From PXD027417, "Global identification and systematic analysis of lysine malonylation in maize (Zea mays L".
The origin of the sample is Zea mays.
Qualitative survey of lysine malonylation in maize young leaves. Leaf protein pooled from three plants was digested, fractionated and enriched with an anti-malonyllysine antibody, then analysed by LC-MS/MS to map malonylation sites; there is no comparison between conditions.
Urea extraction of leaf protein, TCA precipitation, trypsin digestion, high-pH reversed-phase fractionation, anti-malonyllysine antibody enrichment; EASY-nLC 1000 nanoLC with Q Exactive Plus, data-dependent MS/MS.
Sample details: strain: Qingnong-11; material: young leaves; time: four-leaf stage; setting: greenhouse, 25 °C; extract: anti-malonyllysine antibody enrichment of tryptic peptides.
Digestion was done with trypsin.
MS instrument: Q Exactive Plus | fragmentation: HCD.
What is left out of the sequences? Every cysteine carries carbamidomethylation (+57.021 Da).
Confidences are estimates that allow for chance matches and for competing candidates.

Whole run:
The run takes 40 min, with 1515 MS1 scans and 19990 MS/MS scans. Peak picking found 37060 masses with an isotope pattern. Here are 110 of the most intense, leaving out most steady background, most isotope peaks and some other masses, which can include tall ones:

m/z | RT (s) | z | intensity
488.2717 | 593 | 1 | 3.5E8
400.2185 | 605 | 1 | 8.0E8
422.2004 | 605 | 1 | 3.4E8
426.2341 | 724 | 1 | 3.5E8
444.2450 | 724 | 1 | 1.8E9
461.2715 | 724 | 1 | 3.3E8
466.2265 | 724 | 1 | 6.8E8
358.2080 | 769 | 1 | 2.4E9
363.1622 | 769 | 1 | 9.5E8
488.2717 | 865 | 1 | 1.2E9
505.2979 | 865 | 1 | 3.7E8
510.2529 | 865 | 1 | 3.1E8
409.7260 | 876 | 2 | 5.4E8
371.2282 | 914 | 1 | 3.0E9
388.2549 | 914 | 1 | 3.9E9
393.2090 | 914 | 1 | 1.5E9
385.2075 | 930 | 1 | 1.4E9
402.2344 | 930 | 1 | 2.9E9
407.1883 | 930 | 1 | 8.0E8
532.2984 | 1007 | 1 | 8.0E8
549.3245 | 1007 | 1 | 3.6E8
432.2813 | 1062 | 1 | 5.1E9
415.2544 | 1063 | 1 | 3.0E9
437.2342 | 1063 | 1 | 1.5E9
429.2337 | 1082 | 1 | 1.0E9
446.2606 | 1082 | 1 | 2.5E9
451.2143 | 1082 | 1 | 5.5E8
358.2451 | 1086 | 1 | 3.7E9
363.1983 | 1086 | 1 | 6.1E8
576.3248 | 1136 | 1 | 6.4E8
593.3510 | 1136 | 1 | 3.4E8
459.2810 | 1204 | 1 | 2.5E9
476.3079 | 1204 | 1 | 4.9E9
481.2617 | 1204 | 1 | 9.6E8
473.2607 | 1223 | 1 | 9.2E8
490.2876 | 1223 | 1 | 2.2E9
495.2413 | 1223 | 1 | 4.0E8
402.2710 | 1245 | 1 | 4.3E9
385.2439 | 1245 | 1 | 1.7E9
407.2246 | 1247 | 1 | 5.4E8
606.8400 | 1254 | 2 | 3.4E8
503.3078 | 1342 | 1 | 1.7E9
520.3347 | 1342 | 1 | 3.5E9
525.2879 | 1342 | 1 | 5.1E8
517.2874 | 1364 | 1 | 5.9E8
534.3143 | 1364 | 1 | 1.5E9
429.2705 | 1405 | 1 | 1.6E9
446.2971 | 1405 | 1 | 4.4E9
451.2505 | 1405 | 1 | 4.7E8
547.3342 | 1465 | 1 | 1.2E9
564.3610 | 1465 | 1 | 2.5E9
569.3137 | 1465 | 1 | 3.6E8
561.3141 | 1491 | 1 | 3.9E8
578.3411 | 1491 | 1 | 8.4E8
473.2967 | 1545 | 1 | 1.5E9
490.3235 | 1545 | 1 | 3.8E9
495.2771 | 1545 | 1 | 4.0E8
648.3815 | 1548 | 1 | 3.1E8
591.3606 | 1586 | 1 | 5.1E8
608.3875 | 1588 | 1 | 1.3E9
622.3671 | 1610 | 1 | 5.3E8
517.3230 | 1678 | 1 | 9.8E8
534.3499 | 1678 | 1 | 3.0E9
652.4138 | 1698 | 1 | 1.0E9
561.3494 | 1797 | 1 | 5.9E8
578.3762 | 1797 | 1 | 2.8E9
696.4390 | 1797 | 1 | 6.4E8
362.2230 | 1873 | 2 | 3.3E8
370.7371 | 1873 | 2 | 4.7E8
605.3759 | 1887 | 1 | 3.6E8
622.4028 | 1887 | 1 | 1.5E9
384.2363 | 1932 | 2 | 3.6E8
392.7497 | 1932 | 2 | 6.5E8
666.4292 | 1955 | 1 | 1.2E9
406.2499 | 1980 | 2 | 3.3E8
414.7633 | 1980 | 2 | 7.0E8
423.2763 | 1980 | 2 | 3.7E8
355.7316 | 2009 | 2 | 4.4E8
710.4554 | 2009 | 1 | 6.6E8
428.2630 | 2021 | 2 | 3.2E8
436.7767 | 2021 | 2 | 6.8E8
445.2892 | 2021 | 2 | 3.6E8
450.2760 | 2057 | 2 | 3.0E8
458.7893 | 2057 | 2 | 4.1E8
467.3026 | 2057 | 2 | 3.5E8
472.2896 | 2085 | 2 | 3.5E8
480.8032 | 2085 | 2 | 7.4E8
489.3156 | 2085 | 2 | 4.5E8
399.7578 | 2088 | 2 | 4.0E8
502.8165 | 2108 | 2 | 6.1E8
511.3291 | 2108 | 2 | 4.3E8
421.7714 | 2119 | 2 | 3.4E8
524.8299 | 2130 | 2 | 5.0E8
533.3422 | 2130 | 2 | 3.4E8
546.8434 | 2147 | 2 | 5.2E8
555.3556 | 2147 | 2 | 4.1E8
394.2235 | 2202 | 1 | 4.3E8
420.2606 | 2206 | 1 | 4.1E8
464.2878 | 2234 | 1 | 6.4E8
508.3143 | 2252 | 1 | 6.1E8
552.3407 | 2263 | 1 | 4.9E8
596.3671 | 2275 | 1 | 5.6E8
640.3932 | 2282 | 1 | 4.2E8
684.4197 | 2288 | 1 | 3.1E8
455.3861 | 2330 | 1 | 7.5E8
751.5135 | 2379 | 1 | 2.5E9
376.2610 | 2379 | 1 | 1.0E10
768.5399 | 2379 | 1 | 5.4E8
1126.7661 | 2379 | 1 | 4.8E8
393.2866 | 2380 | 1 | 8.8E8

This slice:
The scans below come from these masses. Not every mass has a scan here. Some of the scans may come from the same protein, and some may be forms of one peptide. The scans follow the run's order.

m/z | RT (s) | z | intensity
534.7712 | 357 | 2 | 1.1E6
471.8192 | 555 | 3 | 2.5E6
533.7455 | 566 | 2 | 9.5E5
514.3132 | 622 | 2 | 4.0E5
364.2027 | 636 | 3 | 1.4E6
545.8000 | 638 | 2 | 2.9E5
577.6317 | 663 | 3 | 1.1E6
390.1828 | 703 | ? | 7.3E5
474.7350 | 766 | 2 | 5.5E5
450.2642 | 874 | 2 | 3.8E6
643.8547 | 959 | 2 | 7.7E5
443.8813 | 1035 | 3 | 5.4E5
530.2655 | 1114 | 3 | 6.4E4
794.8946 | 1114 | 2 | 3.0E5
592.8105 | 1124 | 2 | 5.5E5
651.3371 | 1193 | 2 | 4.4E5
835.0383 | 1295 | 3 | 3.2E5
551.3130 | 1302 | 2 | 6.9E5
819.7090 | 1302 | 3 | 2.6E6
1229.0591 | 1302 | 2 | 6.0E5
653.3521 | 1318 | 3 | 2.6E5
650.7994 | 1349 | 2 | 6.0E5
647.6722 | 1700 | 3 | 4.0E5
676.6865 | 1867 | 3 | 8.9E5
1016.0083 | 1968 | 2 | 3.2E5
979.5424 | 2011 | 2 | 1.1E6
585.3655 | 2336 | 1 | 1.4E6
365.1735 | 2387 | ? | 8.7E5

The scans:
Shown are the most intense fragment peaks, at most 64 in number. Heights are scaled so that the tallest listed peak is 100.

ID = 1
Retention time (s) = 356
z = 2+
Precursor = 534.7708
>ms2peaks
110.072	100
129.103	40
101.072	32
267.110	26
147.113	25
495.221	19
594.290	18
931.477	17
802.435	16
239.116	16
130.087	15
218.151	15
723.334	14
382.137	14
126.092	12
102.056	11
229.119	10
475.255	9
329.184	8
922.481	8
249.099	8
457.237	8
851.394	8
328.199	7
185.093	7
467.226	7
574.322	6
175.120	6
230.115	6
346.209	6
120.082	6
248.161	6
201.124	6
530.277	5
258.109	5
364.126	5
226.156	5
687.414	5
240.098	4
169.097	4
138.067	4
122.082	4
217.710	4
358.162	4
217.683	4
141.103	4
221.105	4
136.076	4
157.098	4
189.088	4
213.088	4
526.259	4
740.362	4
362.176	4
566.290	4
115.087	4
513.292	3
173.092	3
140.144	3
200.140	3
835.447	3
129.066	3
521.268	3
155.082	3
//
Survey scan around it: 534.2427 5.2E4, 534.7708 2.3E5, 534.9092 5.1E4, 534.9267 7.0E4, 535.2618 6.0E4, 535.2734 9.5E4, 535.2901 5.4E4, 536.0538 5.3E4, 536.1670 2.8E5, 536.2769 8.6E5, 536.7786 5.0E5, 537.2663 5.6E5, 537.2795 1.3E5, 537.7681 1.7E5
Call: HEDIVEQAK
How sure: 0.99
Peak annotations:
mz,ion
101.072,immonium Q
102.056,immonium E
110.072,immonium H
129.103,y1-H2O
130.087,y1-NH3
147.113,y1
200.140,y2-H2O
201.124,y2-NH3
218.151,y2
229.119,int. DI
230.115,int. EQ-CO
239.116,a2
240.098,int. EQ-H2O
249.099,b2-H2O
258.109,int. EQ
267.110,b2
328.199,y3-H2O
329.184,y3-NH3
346.209,y3
358.162,int. EDI
364.126,b3-H2O
382.137,b3
457.237,y4-H2O
467.226,a4
475.255,y4
495.221,b4
526.259,parent-NH3++
566.290,a5
574.322,y5
594.290,b5
723.334,b6
802.435,y7
851.394,b7
931.477,y8

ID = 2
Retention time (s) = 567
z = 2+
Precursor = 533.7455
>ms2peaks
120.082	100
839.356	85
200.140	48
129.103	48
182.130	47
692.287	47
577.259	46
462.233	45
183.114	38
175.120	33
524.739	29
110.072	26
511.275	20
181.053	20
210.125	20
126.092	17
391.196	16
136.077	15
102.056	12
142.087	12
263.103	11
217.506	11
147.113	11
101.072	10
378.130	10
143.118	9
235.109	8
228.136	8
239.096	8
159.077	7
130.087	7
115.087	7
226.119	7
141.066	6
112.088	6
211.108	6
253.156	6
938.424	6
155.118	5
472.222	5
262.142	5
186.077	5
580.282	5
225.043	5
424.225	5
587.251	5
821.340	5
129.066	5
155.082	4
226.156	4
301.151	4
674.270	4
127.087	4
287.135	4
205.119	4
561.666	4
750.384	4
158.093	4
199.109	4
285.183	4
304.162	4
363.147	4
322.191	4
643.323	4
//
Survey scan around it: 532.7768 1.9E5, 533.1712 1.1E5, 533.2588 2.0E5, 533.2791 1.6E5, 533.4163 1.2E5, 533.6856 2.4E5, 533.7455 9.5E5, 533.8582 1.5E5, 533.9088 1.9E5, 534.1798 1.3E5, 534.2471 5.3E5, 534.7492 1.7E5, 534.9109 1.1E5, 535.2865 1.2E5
Call: QVFDDASER
How sure: 0.99
Peak annotations:
mz,ion
101.072,a1
102.056,immonium E
112.088,immonium R-NH3
120.082,immonium F
141.066,int. AS-H2O
158.093,y1-NH3
159.077,int. AS
175.120,y1
200.140,a2
210.125,b2-H2O
211.108,b2-NH3
228.136,b2
235.109,int. FD-CO
263.103,int. FD
287.135,y2-NH3
304.162,y2
378.130,int. FDD
391.196,y3
462.233,y4
472.222,b4-H2O
524.739,parent-H2O++
577.259,y5
587.251,b5-H2O
692.287,y6
821.340,y7-H2O
839.356,y7
938.424,y8

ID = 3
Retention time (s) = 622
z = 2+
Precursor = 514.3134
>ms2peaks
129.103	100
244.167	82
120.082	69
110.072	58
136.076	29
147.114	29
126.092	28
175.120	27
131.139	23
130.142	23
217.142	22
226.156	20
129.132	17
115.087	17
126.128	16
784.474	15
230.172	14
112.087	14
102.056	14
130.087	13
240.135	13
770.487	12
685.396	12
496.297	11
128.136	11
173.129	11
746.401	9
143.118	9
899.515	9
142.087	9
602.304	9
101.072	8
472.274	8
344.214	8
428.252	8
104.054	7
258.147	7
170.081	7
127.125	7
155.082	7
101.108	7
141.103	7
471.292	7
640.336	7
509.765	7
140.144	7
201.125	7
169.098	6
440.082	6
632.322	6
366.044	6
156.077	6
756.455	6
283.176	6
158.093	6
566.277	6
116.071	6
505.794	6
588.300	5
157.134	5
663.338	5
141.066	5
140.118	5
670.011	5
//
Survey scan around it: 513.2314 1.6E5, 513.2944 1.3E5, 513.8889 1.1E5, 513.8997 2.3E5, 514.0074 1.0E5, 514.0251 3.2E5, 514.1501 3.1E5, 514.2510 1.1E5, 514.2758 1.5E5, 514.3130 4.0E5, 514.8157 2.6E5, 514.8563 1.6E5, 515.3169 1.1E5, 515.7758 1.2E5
Call: KESVIGAVPK
How sure: 0.99
Peak annotations:
mz,ion
101.108,a1
102.056,immonium E
129.103,y1-H2O
130.087,y1-NH3
147.114,y1
226.156,y2-H2O
240.135,b2-H2O
244.167,y2
258.147,b2
471.292,y5
505.794,parent-NH3++
685.396,b7
770.487,y8
784.474,b8
899.515,y9

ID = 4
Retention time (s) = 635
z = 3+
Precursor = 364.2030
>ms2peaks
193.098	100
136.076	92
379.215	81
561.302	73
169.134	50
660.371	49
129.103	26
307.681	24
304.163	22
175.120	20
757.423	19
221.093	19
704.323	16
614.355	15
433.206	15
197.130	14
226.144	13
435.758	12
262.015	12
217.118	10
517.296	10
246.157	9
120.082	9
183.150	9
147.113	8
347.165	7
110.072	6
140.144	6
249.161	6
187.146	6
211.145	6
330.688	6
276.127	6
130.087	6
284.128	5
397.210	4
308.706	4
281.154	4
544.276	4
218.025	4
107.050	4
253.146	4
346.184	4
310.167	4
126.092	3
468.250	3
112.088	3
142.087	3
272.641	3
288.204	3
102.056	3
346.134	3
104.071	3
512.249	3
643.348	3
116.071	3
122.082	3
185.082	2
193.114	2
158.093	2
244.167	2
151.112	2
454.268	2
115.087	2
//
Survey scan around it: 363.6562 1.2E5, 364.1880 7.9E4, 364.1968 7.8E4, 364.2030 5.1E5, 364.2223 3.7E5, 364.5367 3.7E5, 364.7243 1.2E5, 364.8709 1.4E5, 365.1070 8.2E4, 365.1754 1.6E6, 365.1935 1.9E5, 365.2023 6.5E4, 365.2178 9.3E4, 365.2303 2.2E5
Call: GYLPVKEER
How sure: 0.99
Peak annotations:
mz,ion
102.056,immonium E
112.088,immonium R-NH3
136.076,immonium Y
158.093,y1-NH3
169.134,int. PV-CO
175.120,y1
183.150,int. LP-CO
193.098,a2
197.130,int. PV
211.145,int. LP
221.093,b2
253.146,y6+++
272.641,y4-NH3++
281.154,y4++
304.163,y2
330.688,y5++
379.215,y6++
433.206,y3
435.758,y7++
454.268,int. PVKE
544.276,y4-NH3
561.302,y4
643.348,y5-NH3
660.371,y5
757.423,y6

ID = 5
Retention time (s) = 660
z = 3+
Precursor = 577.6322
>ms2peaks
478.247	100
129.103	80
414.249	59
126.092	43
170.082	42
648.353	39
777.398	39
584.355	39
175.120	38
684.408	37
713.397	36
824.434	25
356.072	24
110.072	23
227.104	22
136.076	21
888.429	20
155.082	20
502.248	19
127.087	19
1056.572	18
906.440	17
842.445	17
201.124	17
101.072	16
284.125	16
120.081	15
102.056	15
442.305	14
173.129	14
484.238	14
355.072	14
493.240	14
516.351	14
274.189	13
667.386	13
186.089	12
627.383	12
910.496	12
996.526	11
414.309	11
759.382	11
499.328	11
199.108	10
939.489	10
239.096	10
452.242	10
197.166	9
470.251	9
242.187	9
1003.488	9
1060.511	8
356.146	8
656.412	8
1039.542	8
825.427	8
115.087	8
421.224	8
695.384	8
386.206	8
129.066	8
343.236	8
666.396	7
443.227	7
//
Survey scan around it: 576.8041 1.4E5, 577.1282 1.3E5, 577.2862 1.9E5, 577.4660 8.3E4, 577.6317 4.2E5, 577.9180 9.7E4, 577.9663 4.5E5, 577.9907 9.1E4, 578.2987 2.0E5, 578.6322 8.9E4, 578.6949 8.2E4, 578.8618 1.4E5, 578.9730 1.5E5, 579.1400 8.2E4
Call: KITVGQGPEEK[+86.0004]GM[+15.9949]VR
How sure: 0.99
Peak annotations:
mz,ion
101.072,immonium Q
102.056,immonium E
175.120,y1
242.187,b2
274.189,y2
284.125,int. GPE
343.236,b3
356.146,int. PEE
386.206,int. TVGQ
414.249,y4-CH4SO
414.309,a4
421.224,y3
442.305,b4
478.247,y4
499.328,b5
627.383,b6
656.412,a7
666.396,b7-H2O
667.386,b7-NH3
684.408,b7
910.496,b9
1039.542,b10

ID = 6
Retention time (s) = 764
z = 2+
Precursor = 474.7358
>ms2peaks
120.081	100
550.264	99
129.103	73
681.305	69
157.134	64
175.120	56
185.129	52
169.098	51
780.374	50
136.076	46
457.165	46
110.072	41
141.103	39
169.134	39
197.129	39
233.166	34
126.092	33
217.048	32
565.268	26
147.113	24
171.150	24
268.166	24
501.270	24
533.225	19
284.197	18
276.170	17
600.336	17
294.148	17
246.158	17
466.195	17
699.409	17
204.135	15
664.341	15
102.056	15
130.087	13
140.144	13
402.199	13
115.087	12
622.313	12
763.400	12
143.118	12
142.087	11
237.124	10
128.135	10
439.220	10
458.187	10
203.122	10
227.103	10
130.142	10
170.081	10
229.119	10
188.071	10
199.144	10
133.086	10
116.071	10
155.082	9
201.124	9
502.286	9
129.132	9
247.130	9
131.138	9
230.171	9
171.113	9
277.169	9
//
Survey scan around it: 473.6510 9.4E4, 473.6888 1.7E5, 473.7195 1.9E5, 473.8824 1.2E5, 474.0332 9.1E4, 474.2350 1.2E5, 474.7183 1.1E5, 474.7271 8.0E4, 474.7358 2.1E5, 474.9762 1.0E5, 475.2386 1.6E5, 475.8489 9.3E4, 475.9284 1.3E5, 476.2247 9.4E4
Call: APVMPYDR
How sure: 0.99
Peak annotations:
mz,ion
136.076,immonium Y
141.103,a2
169.098,b2
175.120,y1
268.166,b3
439.220,y7++
550.264,y4
681.305,y5
780.374,y6

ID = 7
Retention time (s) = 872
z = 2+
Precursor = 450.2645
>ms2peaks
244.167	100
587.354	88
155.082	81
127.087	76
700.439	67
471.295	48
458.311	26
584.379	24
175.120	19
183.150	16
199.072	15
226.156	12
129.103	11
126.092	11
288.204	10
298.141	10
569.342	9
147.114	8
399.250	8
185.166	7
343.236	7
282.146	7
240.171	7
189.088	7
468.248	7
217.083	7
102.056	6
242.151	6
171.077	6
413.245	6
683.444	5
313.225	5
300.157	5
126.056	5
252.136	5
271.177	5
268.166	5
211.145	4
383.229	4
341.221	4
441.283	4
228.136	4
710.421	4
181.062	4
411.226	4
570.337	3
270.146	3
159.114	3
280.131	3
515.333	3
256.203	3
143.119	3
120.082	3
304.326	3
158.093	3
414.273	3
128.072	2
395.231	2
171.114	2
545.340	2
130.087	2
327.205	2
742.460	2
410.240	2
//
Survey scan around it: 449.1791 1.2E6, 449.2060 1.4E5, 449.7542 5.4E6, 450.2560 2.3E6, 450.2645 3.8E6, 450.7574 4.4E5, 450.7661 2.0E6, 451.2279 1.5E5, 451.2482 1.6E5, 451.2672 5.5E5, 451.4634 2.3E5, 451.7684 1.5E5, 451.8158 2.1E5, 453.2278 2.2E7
Against scan 3, the neutral mass is about 128.10 Da lighter. Shared peaks include that scan's y1, y2 and y5.
Call: ESVIGAVPK
How sure: 0.99
Peak annotations:
mz,ion
102.056,a1
129.103,y1-H2O
130.087,y1-NH3
147.114,y1
189.088,a2
199.072,b2-H2O
217.083,b2
226.156,y2-H2O
228.136,int. GAV
242.151,int. IGA
244.167,y2
268.166,int. AVP
298.141,b3-H2O
341.221,int. VIGA
343.236,y3
411.226,b4-H2O
414.273,y4
468.248,b5-H2O
471.295,y5
584.379,y6
683.444,y7

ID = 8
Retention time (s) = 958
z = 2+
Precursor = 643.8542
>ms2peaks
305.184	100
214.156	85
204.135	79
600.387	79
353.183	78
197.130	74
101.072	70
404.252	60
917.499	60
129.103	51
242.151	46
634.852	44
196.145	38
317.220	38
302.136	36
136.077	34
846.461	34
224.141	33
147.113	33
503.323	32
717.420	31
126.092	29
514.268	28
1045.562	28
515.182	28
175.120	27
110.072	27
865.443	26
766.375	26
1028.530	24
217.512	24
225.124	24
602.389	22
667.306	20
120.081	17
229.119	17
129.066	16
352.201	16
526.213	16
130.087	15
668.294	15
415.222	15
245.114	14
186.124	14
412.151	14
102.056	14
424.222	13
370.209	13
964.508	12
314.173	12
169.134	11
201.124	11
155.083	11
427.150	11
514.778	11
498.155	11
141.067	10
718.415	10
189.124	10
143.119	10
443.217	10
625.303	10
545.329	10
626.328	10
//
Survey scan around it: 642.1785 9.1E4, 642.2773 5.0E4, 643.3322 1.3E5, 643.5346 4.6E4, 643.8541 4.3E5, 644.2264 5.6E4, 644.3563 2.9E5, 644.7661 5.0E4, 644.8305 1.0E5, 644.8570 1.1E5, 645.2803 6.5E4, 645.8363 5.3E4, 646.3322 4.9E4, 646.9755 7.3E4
Call: QLQAEDVVVTGK
How sure: 0.99
Peak annotations:
mz,ion
101.072,a1
102.056,immonium E
129.103,y1-H2O
130.087,y1-NH3
147.113,y1
186.124,y2-H2O
201.124,int. VT
204.135,y2
214.156,a2
224.141,b2-H2O
225.124,b2-NH3
242.151,b2
305.184,y3
314.173,int. DVV
352.201,b3-H2O
353.183,b3-NH3
370.209,b3
404.252,y4
415.222,y8-NH3++
424.222,b4-NH3
443.217,int. EDVV
503.323,y5
602.389,y6
634.852,parent-H2O++
667.306,b6-H2O
668.294,b6-NH3
717.420,y7
718.415,y7 isotope
766.375,b7-H2O
846.461,y8
865.443,b8-H2O
917.499,y9
964.508,b9-H2O
1028.530,y10-NH3
1045.562,y10

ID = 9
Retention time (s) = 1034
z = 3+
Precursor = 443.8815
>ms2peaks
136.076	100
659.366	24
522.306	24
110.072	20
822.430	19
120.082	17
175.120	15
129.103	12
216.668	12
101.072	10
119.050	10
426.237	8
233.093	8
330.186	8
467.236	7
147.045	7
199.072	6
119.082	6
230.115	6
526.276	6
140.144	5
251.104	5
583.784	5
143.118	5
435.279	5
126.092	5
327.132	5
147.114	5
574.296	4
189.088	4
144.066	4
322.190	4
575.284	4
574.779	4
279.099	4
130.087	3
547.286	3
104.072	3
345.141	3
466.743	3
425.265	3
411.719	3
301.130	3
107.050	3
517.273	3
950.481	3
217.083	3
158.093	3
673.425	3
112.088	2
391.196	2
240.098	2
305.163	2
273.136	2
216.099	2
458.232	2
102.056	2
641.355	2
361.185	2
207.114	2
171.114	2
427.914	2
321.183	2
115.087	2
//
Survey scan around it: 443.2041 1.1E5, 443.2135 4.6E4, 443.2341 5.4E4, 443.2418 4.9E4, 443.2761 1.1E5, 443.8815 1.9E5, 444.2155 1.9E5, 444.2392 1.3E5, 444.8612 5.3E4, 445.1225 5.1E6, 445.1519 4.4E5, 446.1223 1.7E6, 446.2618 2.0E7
Call: YDTQYHSLFR
How sure: 0.99
Peak annotations:
mz,ion
101.072,immonium Q
110.072,immonium H
112.088,immonium R-NH3
120.082,immonium F
136.076,immonium Y
158.093,y1-NH3
175.120,y1
189.088,int. DT-CO
199.072,int. DT-H2O
217.083,int. DT
230.115,int. TQ
251.104,a2
273.136,int. YH-CO
279.099,b2
301.130,int. YH
305.163,y2-NH3
321.183,y5-H2O++
322.190,y2
327.132,int. DTQ-H2O
330.186,y5++
345.141,int. DTQ
411.719,y6++
435.279,y3
466.743,y7-H2O++
467.236,y7-NH3++
517.273,y8-H2O++
522.306,y4
526.276,y8++
574.779,y9-H2O++
575.284,y9-H2O++ isotope
583.784,y9++
641.355,y5-H2O
659.366,y5
822.430,y6
950.481,y7

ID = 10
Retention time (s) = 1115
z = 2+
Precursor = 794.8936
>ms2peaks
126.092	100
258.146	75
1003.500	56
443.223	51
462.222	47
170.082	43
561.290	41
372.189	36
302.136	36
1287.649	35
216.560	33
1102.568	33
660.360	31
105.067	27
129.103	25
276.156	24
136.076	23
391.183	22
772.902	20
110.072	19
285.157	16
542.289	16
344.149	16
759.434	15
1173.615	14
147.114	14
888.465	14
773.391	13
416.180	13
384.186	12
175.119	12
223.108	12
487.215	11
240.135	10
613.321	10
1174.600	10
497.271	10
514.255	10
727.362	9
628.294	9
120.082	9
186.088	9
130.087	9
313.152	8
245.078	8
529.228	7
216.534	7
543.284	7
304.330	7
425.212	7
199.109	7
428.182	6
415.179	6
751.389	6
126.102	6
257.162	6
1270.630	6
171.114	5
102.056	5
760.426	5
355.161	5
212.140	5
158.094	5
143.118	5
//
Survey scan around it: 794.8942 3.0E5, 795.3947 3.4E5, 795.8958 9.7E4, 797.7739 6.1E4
Call: SK[+86.0004]NAVDEVVVADEK
How sure: 0.90
Peak annotations:
mz,ion
102.056,immonium E
129.103,y1-H2O
130.087,y1-NH3
143.118,int. AV-CO
147.114,y1
158.094,int. NA-CO
171.114,int. AV
186.088,int. NA
245.078,int. DE
258.146,y2-H2O
276.156,y2
285.157,int. NAV
302.136,b2
344.149,int. VDE
391.183,y3
415.179,int. AVDE
416.180,b3
462.222,y4
487.215,b4
543.284,y5-H2O
561.290,y5
660.360,y6
759.434,y7
760.426,y7 isotope
888.465,y8
1003.500,y9
1102.568,y10
1173.615,y11
1174.600,y11 isotope
1270.630,y12-NH3
1287.649,y12

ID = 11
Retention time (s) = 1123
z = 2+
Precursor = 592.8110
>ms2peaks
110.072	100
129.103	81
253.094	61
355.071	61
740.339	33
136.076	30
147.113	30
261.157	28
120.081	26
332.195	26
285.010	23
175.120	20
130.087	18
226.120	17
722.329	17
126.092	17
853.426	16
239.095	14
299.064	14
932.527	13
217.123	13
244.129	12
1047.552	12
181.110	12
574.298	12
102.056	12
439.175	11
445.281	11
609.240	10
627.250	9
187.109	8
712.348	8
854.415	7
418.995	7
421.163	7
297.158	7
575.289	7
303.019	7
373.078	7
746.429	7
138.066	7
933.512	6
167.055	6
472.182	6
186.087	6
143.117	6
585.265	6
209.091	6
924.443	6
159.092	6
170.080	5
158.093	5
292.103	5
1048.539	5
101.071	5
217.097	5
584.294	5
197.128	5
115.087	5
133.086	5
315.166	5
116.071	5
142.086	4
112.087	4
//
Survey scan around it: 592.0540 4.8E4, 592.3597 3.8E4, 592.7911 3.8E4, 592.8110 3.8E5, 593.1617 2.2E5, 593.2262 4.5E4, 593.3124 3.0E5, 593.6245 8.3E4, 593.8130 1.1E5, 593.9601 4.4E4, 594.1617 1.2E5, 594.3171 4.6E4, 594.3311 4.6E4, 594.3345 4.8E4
Call: HDWSTLIANK
How sure: 0.99
Peak annotations:
mz,ion
110.072,immonium H
129.103,y1-H2O
130.087,y1-NH3
147.113,y1
158.093,int. AN-CO
159.092,immonium W
186.087,int. AN
244.129,y2-NH3
253.094,b2
261.157,y2
315.166,y3-NH3
332.195,y3
421.163,b3-H2O
439.175,b3
445.281,y4
584.294,parent-NH3++
609.240,b5-H2O
627.250,b5
712.348,a6
722.329,b6-H2O
740.339,b6
853.426,b7
854.415,b7 isotope
932.527,y8
1047.552,y9
1048.539,y9 isotope

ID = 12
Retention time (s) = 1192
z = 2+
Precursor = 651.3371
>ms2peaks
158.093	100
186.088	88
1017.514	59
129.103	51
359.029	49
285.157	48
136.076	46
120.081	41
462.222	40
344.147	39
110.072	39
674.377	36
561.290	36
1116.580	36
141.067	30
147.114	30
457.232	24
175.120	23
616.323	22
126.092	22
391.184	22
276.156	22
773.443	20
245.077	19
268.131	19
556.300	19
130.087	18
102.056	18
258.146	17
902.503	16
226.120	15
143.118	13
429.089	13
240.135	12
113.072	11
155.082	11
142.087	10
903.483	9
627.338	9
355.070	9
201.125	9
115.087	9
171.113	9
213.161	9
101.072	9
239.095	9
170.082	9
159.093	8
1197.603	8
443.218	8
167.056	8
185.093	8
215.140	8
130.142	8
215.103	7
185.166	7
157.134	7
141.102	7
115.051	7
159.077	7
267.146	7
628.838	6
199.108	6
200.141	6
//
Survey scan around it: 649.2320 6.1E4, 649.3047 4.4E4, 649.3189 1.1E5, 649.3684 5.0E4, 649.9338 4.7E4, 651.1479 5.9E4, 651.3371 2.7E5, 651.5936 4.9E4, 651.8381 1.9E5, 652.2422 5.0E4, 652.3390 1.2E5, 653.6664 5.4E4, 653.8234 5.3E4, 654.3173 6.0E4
Call: NAVDEVLVADEK
How sure: 0.99
Peak annotations:
mz,ion
102.056,immonium E
129.103,y1-H2O
130.087,y1-NH3
143.118,int. AV-CO
147.114,y1
158.093,a2
159.093,a2 isotope
171.113,int. AV
185.166,int. VL-CO
186.088,b2
213.161,int. VL
215.103,int. VD
245.077,int. DE
258.146,y2-H2O
267.146,b3-H2O
268.131,b3-NH3
276.156,y2
285.157,b3
344.147,int. VDE
391.184,y3
443.218,int. VDEV
457.232,int. DEVL
462.222,y4
561.290,y5
674.377,y6
773.443,y7
1017.514,y9
1116.580,y10

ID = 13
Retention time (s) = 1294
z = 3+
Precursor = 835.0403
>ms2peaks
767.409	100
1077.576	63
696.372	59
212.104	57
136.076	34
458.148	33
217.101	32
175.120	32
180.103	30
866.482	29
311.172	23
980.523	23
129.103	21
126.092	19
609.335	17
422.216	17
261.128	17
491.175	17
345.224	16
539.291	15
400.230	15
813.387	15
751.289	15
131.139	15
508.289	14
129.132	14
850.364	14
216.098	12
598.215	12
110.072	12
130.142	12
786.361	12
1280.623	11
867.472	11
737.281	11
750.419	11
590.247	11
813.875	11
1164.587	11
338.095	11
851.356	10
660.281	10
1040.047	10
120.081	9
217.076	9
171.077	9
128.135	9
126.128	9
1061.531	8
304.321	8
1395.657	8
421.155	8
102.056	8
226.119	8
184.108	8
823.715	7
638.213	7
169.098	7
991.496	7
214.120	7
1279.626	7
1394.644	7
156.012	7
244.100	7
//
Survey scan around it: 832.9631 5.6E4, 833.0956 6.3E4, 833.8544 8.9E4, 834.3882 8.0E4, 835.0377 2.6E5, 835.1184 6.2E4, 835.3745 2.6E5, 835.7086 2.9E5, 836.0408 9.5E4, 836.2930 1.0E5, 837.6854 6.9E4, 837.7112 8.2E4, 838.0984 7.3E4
Call: IM[+15.9949]CCK[+86.0004]VNTDDSPNVASTYGIR
How sure: 0.99
Peak annotations:
mz,ion
136.076,immonium Y
175.120,y1
184.108,int. PN-CO
212.104,int. PN
214.120,int. VN
216.098,int. NT
261.128,b2
311.172,int. PNV
345.224,y3
421.155,b3
508.289,y4
539.291,y10++
609.335,y5
696.372,y6
767.409,y7
866.482,y8
867.472,y8 isotope
980.523,y9
1077.576,y10
1164.587,y11
1279.626,y12
1394.644,y13
1395.657,y13 isotope

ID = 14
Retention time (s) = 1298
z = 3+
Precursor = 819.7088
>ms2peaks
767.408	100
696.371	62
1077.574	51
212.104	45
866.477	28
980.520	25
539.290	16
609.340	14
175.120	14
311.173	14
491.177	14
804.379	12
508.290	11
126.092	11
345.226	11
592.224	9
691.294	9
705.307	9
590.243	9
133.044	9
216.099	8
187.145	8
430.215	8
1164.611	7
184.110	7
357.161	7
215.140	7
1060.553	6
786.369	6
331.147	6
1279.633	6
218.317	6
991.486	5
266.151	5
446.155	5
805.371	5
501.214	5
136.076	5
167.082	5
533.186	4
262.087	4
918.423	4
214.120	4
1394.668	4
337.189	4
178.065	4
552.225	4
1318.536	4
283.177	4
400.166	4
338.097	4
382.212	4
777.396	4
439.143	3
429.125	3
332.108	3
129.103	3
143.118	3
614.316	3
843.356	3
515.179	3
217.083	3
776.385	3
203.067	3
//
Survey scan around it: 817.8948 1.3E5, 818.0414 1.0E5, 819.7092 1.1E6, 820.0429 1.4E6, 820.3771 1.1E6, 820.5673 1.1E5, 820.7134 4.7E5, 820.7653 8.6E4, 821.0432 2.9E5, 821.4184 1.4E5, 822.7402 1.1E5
Call: ITCCK[+86.0004]VNTDDSPNVASTYGIR
How sure: 0.99
Peak annotations:
mz,ion
133.044,immonium C(cam)
136.076,immonium Y
175.120,y1
184.110,int. PN-CO
187.145,a2
203.067,int. DS
212.104,int. PN
214.120,int. VN
215.140,b2
216.099,int. NT
217.083,int. TD
262.087,int. TC
311.173,int. PNV
332.108,int. TDD
345.226,y3
357.161,b3-H2O
382.212,int. PNVA
446.155,int. NTDD
508.290,y4
539.290,y10++
609.340,y5
696.371,y6
767.408,y7
866.477,y8
980.520,y9
1060.553,y10-NH3
1077.574,y10
1164.611,y11
1279.633,y12
1394.668,y13

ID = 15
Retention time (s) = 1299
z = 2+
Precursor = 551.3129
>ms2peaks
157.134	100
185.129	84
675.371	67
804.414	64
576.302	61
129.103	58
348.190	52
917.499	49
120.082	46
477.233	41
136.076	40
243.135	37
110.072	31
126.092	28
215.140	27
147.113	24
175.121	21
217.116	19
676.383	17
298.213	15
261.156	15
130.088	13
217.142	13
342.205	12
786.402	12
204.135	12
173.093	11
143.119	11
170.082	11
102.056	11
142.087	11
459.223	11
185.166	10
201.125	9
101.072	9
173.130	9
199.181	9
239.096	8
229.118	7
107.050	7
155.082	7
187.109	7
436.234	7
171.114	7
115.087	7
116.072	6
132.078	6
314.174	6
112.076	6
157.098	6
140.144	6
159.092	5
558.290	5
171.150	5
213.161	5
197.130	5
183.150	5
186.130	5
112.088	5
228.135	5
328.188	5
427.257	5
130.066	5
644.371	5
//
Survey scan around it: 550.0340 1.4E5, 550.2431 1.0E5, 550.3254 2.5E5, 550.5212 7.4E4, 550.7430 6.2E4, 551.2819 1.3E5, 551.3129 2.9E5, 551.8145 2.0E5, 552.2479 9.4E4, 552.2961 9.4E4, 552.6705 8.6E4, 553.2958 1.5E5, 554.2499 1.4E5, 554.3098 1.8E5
Call: ALLEVVESGGK
How sure: 0.99
Peak annotations:
mz,ion
102.056,immonium E
129.103,y1-H2O
130.088,y1-NH3
147.113,y1
157.134,a2
185.129,b2
186.130,b2 isotope
187.109,y2-NH3
201.125,int. EV-CO
204.135,y2
215.140,int. LE-CO
229.118,int. EV
243.135,int. LE
261.156,y3
298.213,b3
328.188,int. EVV
342.205,int. LEV
348.190,y4
427.257,b4
459.223,y5-H2O
477.233,y5
558.290,y6-H2O
576.302,y6
675.371,y7
676.383,y7 isotope
786.402,y8-H2O
804.414,y8
917.499,y9

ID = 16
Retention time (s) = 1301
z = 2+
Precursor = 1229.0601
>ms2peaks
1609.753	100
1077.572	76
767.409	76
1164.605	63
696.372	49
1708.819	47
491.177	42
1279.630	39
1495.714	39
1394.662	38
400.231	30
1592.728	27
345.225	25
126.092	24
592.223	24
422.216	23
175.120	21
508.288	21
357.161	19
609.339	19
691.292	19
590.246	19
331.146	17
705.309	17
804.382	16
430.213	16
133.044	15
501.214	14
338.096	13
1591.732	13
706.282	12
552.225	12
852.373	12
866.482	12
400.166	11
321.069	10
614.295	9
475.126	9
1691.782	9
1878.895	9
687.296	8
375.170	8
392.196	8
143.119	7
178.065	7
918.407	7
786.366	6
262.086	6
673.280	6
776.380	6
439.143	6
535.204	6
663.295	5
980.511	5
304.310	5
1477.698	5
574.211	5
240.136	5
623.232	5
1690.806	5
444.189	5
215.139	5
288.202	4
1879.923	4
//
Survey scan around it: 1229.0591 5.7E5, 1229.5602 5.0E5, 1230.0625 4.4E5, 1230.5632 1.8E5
Same neutral mass as scan 14, at another charge and at about the same time. Shared peaks include that scan's y6, y7, y8, y9, y10, y11, y12 and y13.
Call: ITCCK[+86.0004]VNTDDSPNVASTYGIR
How sure: 0.99
Peak annotations:
mz,ion
133.044,immonium C(cam)
175.120,y1
215.139,b2
262.086,int. TC
288.202,y2
321.069,int. CC
345.225,y3
357.161,b3-H2O
375.170,b3
508.288,y4
535.204,b4
609.339,y5
696.372,y6
767.409,y7
866.482,y8
980.511,y9
1077.572,y10
1164.605,y11
1279.630,y12
1394.662,y13
1477.698,y14-H2O
1495.714,y14
1591.732,y15-H2O
1592.728,y15-NH3
1609.753,y15
1690.806,y16-H2O
1691.782,y16-NH3
1708.819,y16

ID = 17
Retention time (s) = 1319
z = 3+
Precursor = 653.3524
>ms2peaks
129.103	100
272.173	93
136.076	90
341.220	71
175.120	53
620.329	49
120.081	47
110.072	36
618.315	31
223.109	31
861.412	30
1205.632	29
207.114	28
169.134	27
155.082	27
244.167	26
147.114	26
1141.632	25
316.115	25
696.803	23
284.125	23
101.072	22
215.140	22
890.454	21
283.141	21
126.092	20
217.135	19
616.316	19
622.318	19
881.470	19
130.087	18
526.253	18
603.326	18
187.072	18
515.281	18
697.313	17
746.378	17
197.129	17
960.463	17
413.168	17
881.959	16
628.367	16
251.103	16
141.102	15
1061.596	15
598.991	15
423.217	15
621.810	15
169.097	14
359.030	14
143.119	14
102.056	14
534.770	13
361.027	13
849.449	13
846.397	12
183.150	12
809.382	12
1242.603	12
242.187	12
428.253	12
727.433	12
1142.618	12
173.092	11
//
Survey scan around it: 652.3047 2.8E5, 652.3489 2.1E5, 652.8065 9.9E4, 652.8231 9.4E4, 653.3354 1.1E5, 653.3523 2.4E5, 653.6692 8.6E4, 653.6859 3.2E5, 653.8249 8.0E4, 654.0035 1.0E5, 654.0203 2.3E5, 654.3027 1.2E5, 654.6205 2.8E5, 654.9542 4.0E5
Call: VPGEELKPAYM[+15.9949]VISSPPK
How sure: 0.99
Peak annotations:
mz,ion
102.056,immonium E
129.103,y1-H2O
130.087,y1-NH3
136.076,immonium Y
147.114,y1
169.134,a2
197.129,b2
244.167,y2
284.125,int. PGE
316.115,int. GEE
341.220,y3
413.168,int. PGEE
428.253,y4
515.281,y5
526.253,int. PGEEL
603.326,y11++
616.316,b11++
620.329,y17+++
628.367,y6
727.433,y7
849.449,b16-NH3++
881.470,y16++
881.959,y16++ isotope
1141.632,y11-CH4SO
1142.618,y11-CH4SO isotope
1205.632,y11

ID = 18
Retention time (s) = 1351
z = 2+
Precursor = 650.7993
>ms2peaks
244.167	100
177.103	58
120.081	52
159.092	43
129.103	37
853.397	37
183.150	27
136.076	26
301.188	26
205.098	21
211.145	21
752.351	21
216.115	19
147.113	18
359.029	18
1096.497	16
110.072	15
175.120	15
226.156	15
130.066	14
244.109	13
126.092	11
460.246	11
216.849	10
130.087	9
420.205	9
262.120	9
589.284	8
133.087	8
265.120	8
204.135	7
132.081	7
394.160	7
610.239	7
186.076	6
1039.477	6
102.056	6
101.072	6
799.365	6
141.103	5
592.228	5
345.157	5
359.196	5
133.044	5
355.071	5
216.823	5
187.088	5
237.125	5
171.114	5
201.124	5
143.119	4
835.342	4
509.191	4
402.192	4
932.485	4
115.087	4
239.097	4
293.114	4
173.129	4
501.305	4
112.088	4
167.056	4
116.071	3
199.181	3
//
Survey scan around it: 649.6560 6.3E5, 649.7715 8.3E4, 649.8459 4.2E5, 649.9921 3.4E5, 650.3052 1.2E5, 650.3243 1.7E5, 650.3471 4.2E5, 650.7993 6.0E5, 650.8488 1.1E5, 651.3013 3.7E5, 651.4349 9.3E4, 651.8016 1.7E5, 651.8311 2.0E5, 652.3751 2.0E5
Call: GFGWTYETDPK
How sure: 0.99
Peak annotations:
mz,ion
102.056,immonium E
120.081,immonium F
129.103,y1-H2O
130.087,y1-NH3
136.076,immonium Y
147.113,y1
159.092,immonium W
177.103,a2
187.088,b2-H2O
205.098,b2
226.156,y2-H2O
237.125,int. TY-CO
244.109,b3-H2O
244.167,y2
262.120,b3
265.120,int. TY
293.114,int. YE
345.157,int. GWT
359.196,y3
394.160,int. TYE
460.246,y4
509.191,int. YETD
589.284,y5
752.351,y6
853.397,y7
1039.477,y8
1096.497,y9

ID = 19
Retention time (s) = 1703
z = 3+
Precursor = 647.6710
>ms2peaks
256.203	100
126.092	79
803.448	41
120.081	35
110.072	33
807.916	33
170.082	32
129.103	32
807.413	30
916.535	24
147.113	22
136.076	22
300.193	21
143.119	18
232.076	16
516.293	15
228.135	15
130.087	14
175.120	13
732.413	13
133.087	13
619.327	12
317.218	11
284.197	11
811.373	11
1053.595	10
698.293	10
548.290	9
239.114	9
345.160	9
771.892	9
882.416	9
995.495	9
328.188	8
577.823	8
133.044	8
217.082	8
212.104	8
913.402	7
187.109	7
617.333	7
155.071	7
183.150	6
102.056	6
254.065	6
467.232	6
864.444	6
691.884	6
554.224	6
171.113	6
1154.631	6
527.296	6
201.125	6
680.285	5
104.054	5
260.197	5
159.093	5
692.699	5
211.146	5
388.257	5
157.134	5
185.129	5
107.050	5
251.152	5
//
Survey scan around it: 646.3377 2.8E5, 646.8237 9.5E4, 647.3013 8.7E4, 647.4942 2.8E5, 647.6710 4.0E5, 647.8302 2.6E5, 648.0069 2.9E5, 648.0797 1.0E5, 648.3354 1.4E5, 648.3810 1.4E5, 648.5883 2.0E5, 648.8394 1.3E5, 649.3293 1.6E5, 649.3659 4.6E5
Call: K[+86.0004]IACLDTHIALACAGLK
How sure: 0.99
Peak annotations:
mz,ion
110.072,immonium H
129.103,y1-H2O
130.087,y1-NH3
133.044,immonium C(cam)
147.113,y1
187.109,a1
260.197,y2
300.193,a2
317.218,y3
328.188,b2
345.160,int. IAC
388.257,y4
467.232,int. LDTH
527.296,y10++
548.290,y5
577.823,y11++
619.327,y6
691.884,y13++
732.413,y7
771.892,y14++
803.448,y8
807.413,y15++
807.916,y15++ isotope
916.535,y9
1053.595,y10
1154.631,y11

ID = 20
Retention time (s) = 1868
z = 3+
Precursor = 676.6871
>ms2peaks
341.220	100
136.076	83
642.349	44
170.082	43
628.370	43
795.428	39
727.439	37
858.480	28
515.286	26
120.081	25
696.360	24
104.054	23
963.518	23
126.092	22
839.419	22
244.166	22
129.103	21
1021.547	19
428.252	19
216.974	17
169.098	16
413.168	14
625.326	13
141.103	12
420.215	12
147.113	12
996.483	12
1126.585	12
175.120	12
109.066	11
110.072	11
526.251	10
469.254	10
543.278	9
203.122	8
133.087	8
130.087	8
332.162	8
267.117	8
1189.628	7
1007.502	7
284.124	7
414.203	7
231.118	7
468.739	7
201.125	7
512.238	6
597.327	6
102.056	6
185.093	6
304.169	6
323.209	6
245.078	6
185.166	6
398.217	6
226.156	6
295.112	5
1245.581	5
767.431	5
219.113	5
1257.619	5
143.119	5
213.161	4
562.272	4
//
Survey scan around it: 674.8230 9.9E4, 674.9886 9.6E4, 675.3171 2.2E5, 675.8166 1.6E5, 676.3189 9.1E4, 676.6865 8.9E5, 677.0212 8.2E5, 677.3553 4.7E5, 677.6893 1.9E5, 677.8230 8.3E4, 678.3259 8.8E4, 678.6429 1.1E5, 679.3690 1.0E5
Against scan 17, this peptide measures about 70.00 Da heavier. Shared peaks include scan 17's y1, y2, y3, y4, y5, y6 and y7.
Call: VPGEELK[+86.0004]PAYMVISSPPK
How sure: 0.99
Peak annotations:
mz,ion
102.056,immonium E
104.054,immonium M
129.103,y1-H2O
130.087,y1-NH3
136.076,immonium Y
141.103,int. PA-CO
147.113,y1
169.098,int. PA
185.093,int. SP
185.166,int. VI-CO
201.125,int. IS
203.122,int. MV-CO
213.161,int. VI
226.156,a3
231.118,int. MV
244.166,y2
267.117,int. YM-CO
284.124,int. PGE
295.112,int. YM
323.209,y3-H2O
332.162,int. PAY
341.220,y3
413.168,int. PGEE
420.215,b7++
428.252,y4
468.739,b8++
512.238,b5
515.286,y5
526.251,int. PGEEL
562.272,int. PAYMV
597.327,a6
625.326,b6
628.370,y6
727.439,y7
839.419,b7
858.480,y8
1007.502,b9
1021.547,y9
1189.628,y11

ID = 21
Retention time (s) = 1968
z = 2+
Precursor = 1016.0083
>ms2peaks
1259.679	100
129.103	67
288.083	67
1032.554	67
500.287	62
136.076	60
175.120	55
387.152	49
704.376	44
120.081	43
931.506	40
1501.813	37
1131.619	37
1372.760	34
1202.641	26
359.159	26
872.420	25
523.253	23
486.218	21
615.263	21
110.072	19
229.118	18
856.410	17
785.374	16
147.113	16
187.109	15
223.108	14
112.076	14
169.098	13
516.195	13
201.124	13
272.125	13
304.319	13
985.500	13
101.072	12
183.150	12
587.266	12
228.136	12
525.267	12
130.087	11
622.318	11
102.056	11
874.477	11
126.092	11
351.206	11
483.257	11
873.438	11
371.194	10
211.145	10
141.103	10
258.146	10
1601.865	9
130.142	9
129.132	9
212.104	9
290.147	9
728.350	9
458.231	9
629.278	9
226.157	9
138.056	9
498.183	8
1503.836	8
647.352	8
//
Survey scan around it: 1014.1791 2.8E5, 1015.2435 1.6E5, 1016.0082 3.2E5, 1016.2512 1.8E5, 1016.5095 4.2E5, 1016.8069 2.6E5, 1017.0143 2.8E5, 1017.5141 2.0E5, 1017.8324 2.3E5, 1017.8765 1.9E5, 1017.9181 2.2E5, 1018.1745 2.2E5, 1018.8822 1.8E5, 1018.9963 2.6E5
Call: DGDVVELGAVTGK[+86.0004]GFPLDR
How sure: 0.99
Peak annotations:
mz,ion
102.056,immonium E
120.081,immonium F
175.120,y1
228.136,int. GAV
258.146,int. VTG
272.125,int. GDV
288.083,b3
290.147,y2
359.159,a4
371.194,int. GDVV
387.152,b4
458.231,a5
483.257,y4-NH3
486.218,b5
500.287,y4
587.266,a6
615.263,b6
647.352,y5
704.376,y6
728.350,b7
785.374,b8
856.410,b9

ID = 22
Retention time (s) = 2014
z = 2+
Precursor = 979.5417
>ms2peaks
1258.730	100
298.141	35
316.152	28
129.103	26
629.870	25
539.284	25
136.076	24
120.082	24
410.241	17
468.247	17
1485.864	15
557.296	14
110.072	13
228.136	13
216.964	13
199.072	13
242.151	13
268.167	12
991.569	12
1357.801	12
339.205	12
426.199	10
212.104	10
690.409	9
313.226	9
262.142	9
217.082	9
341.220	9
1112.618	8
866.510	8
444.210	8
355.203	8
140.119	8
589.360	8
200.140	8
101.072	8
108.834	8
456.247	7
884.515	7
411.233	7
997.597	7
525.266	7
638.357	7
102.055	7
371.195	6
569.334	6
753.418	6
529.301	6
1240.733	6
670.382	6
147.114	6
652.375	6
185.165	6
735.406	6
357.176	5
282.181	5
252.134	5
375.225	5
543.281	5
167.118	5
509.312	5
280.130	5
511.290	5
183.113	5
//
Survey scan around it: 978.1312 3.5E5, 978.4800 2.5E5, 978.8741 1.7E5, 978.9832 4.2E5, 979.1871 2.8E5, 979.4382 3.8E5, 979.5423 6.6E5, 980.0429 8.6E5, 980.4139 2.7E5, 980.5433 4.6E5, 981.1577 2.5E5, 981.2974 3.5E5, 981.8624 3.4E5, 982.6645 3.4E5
Call: ESVIGAVPK[+86.0004]STLTTLIDK
How sure: 0.70
Alternatives: ESVIGAVPK[+86.0004]STLTTLLDK, 0.25
Peak annotations, assuming the first:
mz,ion
102.055,a1
129.103,y1-H2O
147.114,y1
199.072,b2-H2O
217.082,b2
228.136,int. GAV
242.151,int. IGA
262.142,y2
268.167,int. AVP
298.141,b3-H2O
316.152,b3
341.220,int. VIGA
375.225,y3
468.247,b5-H2O
529.301,a6
539.284,b6-H2O
557.296,b6
589.360,y5
638.357,b7-H2O
690.409,y6
735.406,b8-H2O
753.418,b8
991.569,y9

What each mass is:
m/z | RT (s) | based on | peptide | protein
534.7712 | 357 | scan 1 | HEDIVEQAK | mitochondrial processing peptidase (B6TG70)
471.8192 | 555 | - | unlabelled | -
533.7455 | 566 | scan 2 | QVFDDASER | 30S ribosomal protein S1 (A0A1D6PBN3)
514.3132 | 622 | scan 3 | KESVIGAVPK | TRM1
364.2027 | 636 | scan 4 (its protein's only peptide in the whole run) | GYLPVKEER | BX9 (rests on one peptide)
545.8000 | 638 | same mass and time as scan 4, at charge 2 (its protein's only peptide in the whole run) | GYLPVKEER | BX9 (rests on one peptide)
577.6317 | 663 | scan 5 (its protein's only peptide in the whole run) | KITVGQGPEEK[+86.0004]GM[+15.9949]VR | THFS (rests on one peptide)
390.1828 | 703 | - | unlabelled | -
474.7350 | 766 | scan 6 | APVMPYDR | mitochondrial processing peptidase (B6TG70)
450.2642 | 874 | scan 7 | ESVIGAVPK | TRM1
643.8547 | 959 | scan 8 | QLQAEDVVVTGK | 30S ribosomal protein S1 (A0A1D6PBN3)
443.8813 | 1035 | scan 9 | YDTQYHSLFR | PLD1
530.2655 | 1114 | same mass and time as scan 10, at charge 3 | SK[+86.0004]NAVDEVVVADEK | TRM1
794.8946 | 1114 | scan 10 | SK[+86.0004]NAVDEVVVADEK | TRM1
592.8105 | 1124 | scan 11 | HDWSTLIANK | Glutathione reductase (A0A1D6JPH3)
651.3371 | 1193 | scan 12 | NAVDEVLVADEK | a variant or close relative of TRM1
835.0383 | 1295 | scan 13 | IM[+15.9949]CCK[+86.0004]VNTDDSPNVASTYGIR | a variant or close relative of TRM1
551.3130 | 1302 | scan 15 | ALLEVVESGGK | Proteasome subunit alpha type (A0A804MQB3)
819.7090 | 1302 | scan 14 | ITCCK[+86.0004]VNTDDSPNVASTYGIR | TRM1
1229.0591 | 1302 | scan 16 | ITCCK[+86.0004]VNTDDSPNVASTYGIR | TRM1
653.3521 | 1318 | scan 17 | VPGEELKPAYM[+15.9949]VISSPPK | Fruit protein PKIWI502 (B6TA31)
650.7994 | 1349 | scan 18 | GFGWTYETDPK | Glutathione reductase (A0A1D6JPH3)
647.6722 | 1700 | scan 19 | K[+86.0004]IACLDTHIALACAGLK | Proteasome subunit alpha type (A0A804MQB3)
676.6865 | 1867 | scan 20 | VPGEELK[+86.0004]PAYMVISSPPK | Fruit protein PKIWI502 (B6TA31)
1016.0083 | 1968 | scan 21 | DGDVVELGAVTGK[+86.0004]GFPLDR | Fruit protein PKIWI502 (B6TA31)
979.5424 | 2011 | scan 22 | ESVIGAVPK[+86.0004]STLTTLIDK (I or L uncertain) | TRM1
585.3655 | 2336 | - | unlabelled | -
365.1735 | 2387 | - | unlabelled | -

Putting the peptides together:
- Scans 1 and 6: 2 peptides of mitochondrial processing peptidase (B6TG70). These scans cover residues 48-55 and 288-296 of its 530 residues.
- Scans 2 and 8: 2 peptides of 30S ribosomal protein S1 (ZEAMMB73_Zm00001d047581, A0A1D6PBN3). These scans cover residues 53-61 and 192-203 of its 419 residues.
- Scans 3, 7, 10, 12, 13, 14, 16 and 22: 7 peptides of Thioredoxin M-type, chloroplastic (TRM1, Q41864) or of its close relatives.
- Scans 11 and 18: 2 peptides of Glutathione reductase (LOC541986, A0A1D6JPH3). These scans cover residues 147-167 of its 550 residues.
- Scans 15 and 19: 2 peptides of Proteasome subunit alpha type (LOC100037815, A0A804MQB3). These scans cover residues 67-83 and 198-208 of its 254 residues.
- Scans 17, 20 and 21: 2 peptides of Fruit protein PKIWI502 (B6TA31). These scans cover residues 102-119 and 144-162 of its 294 residues.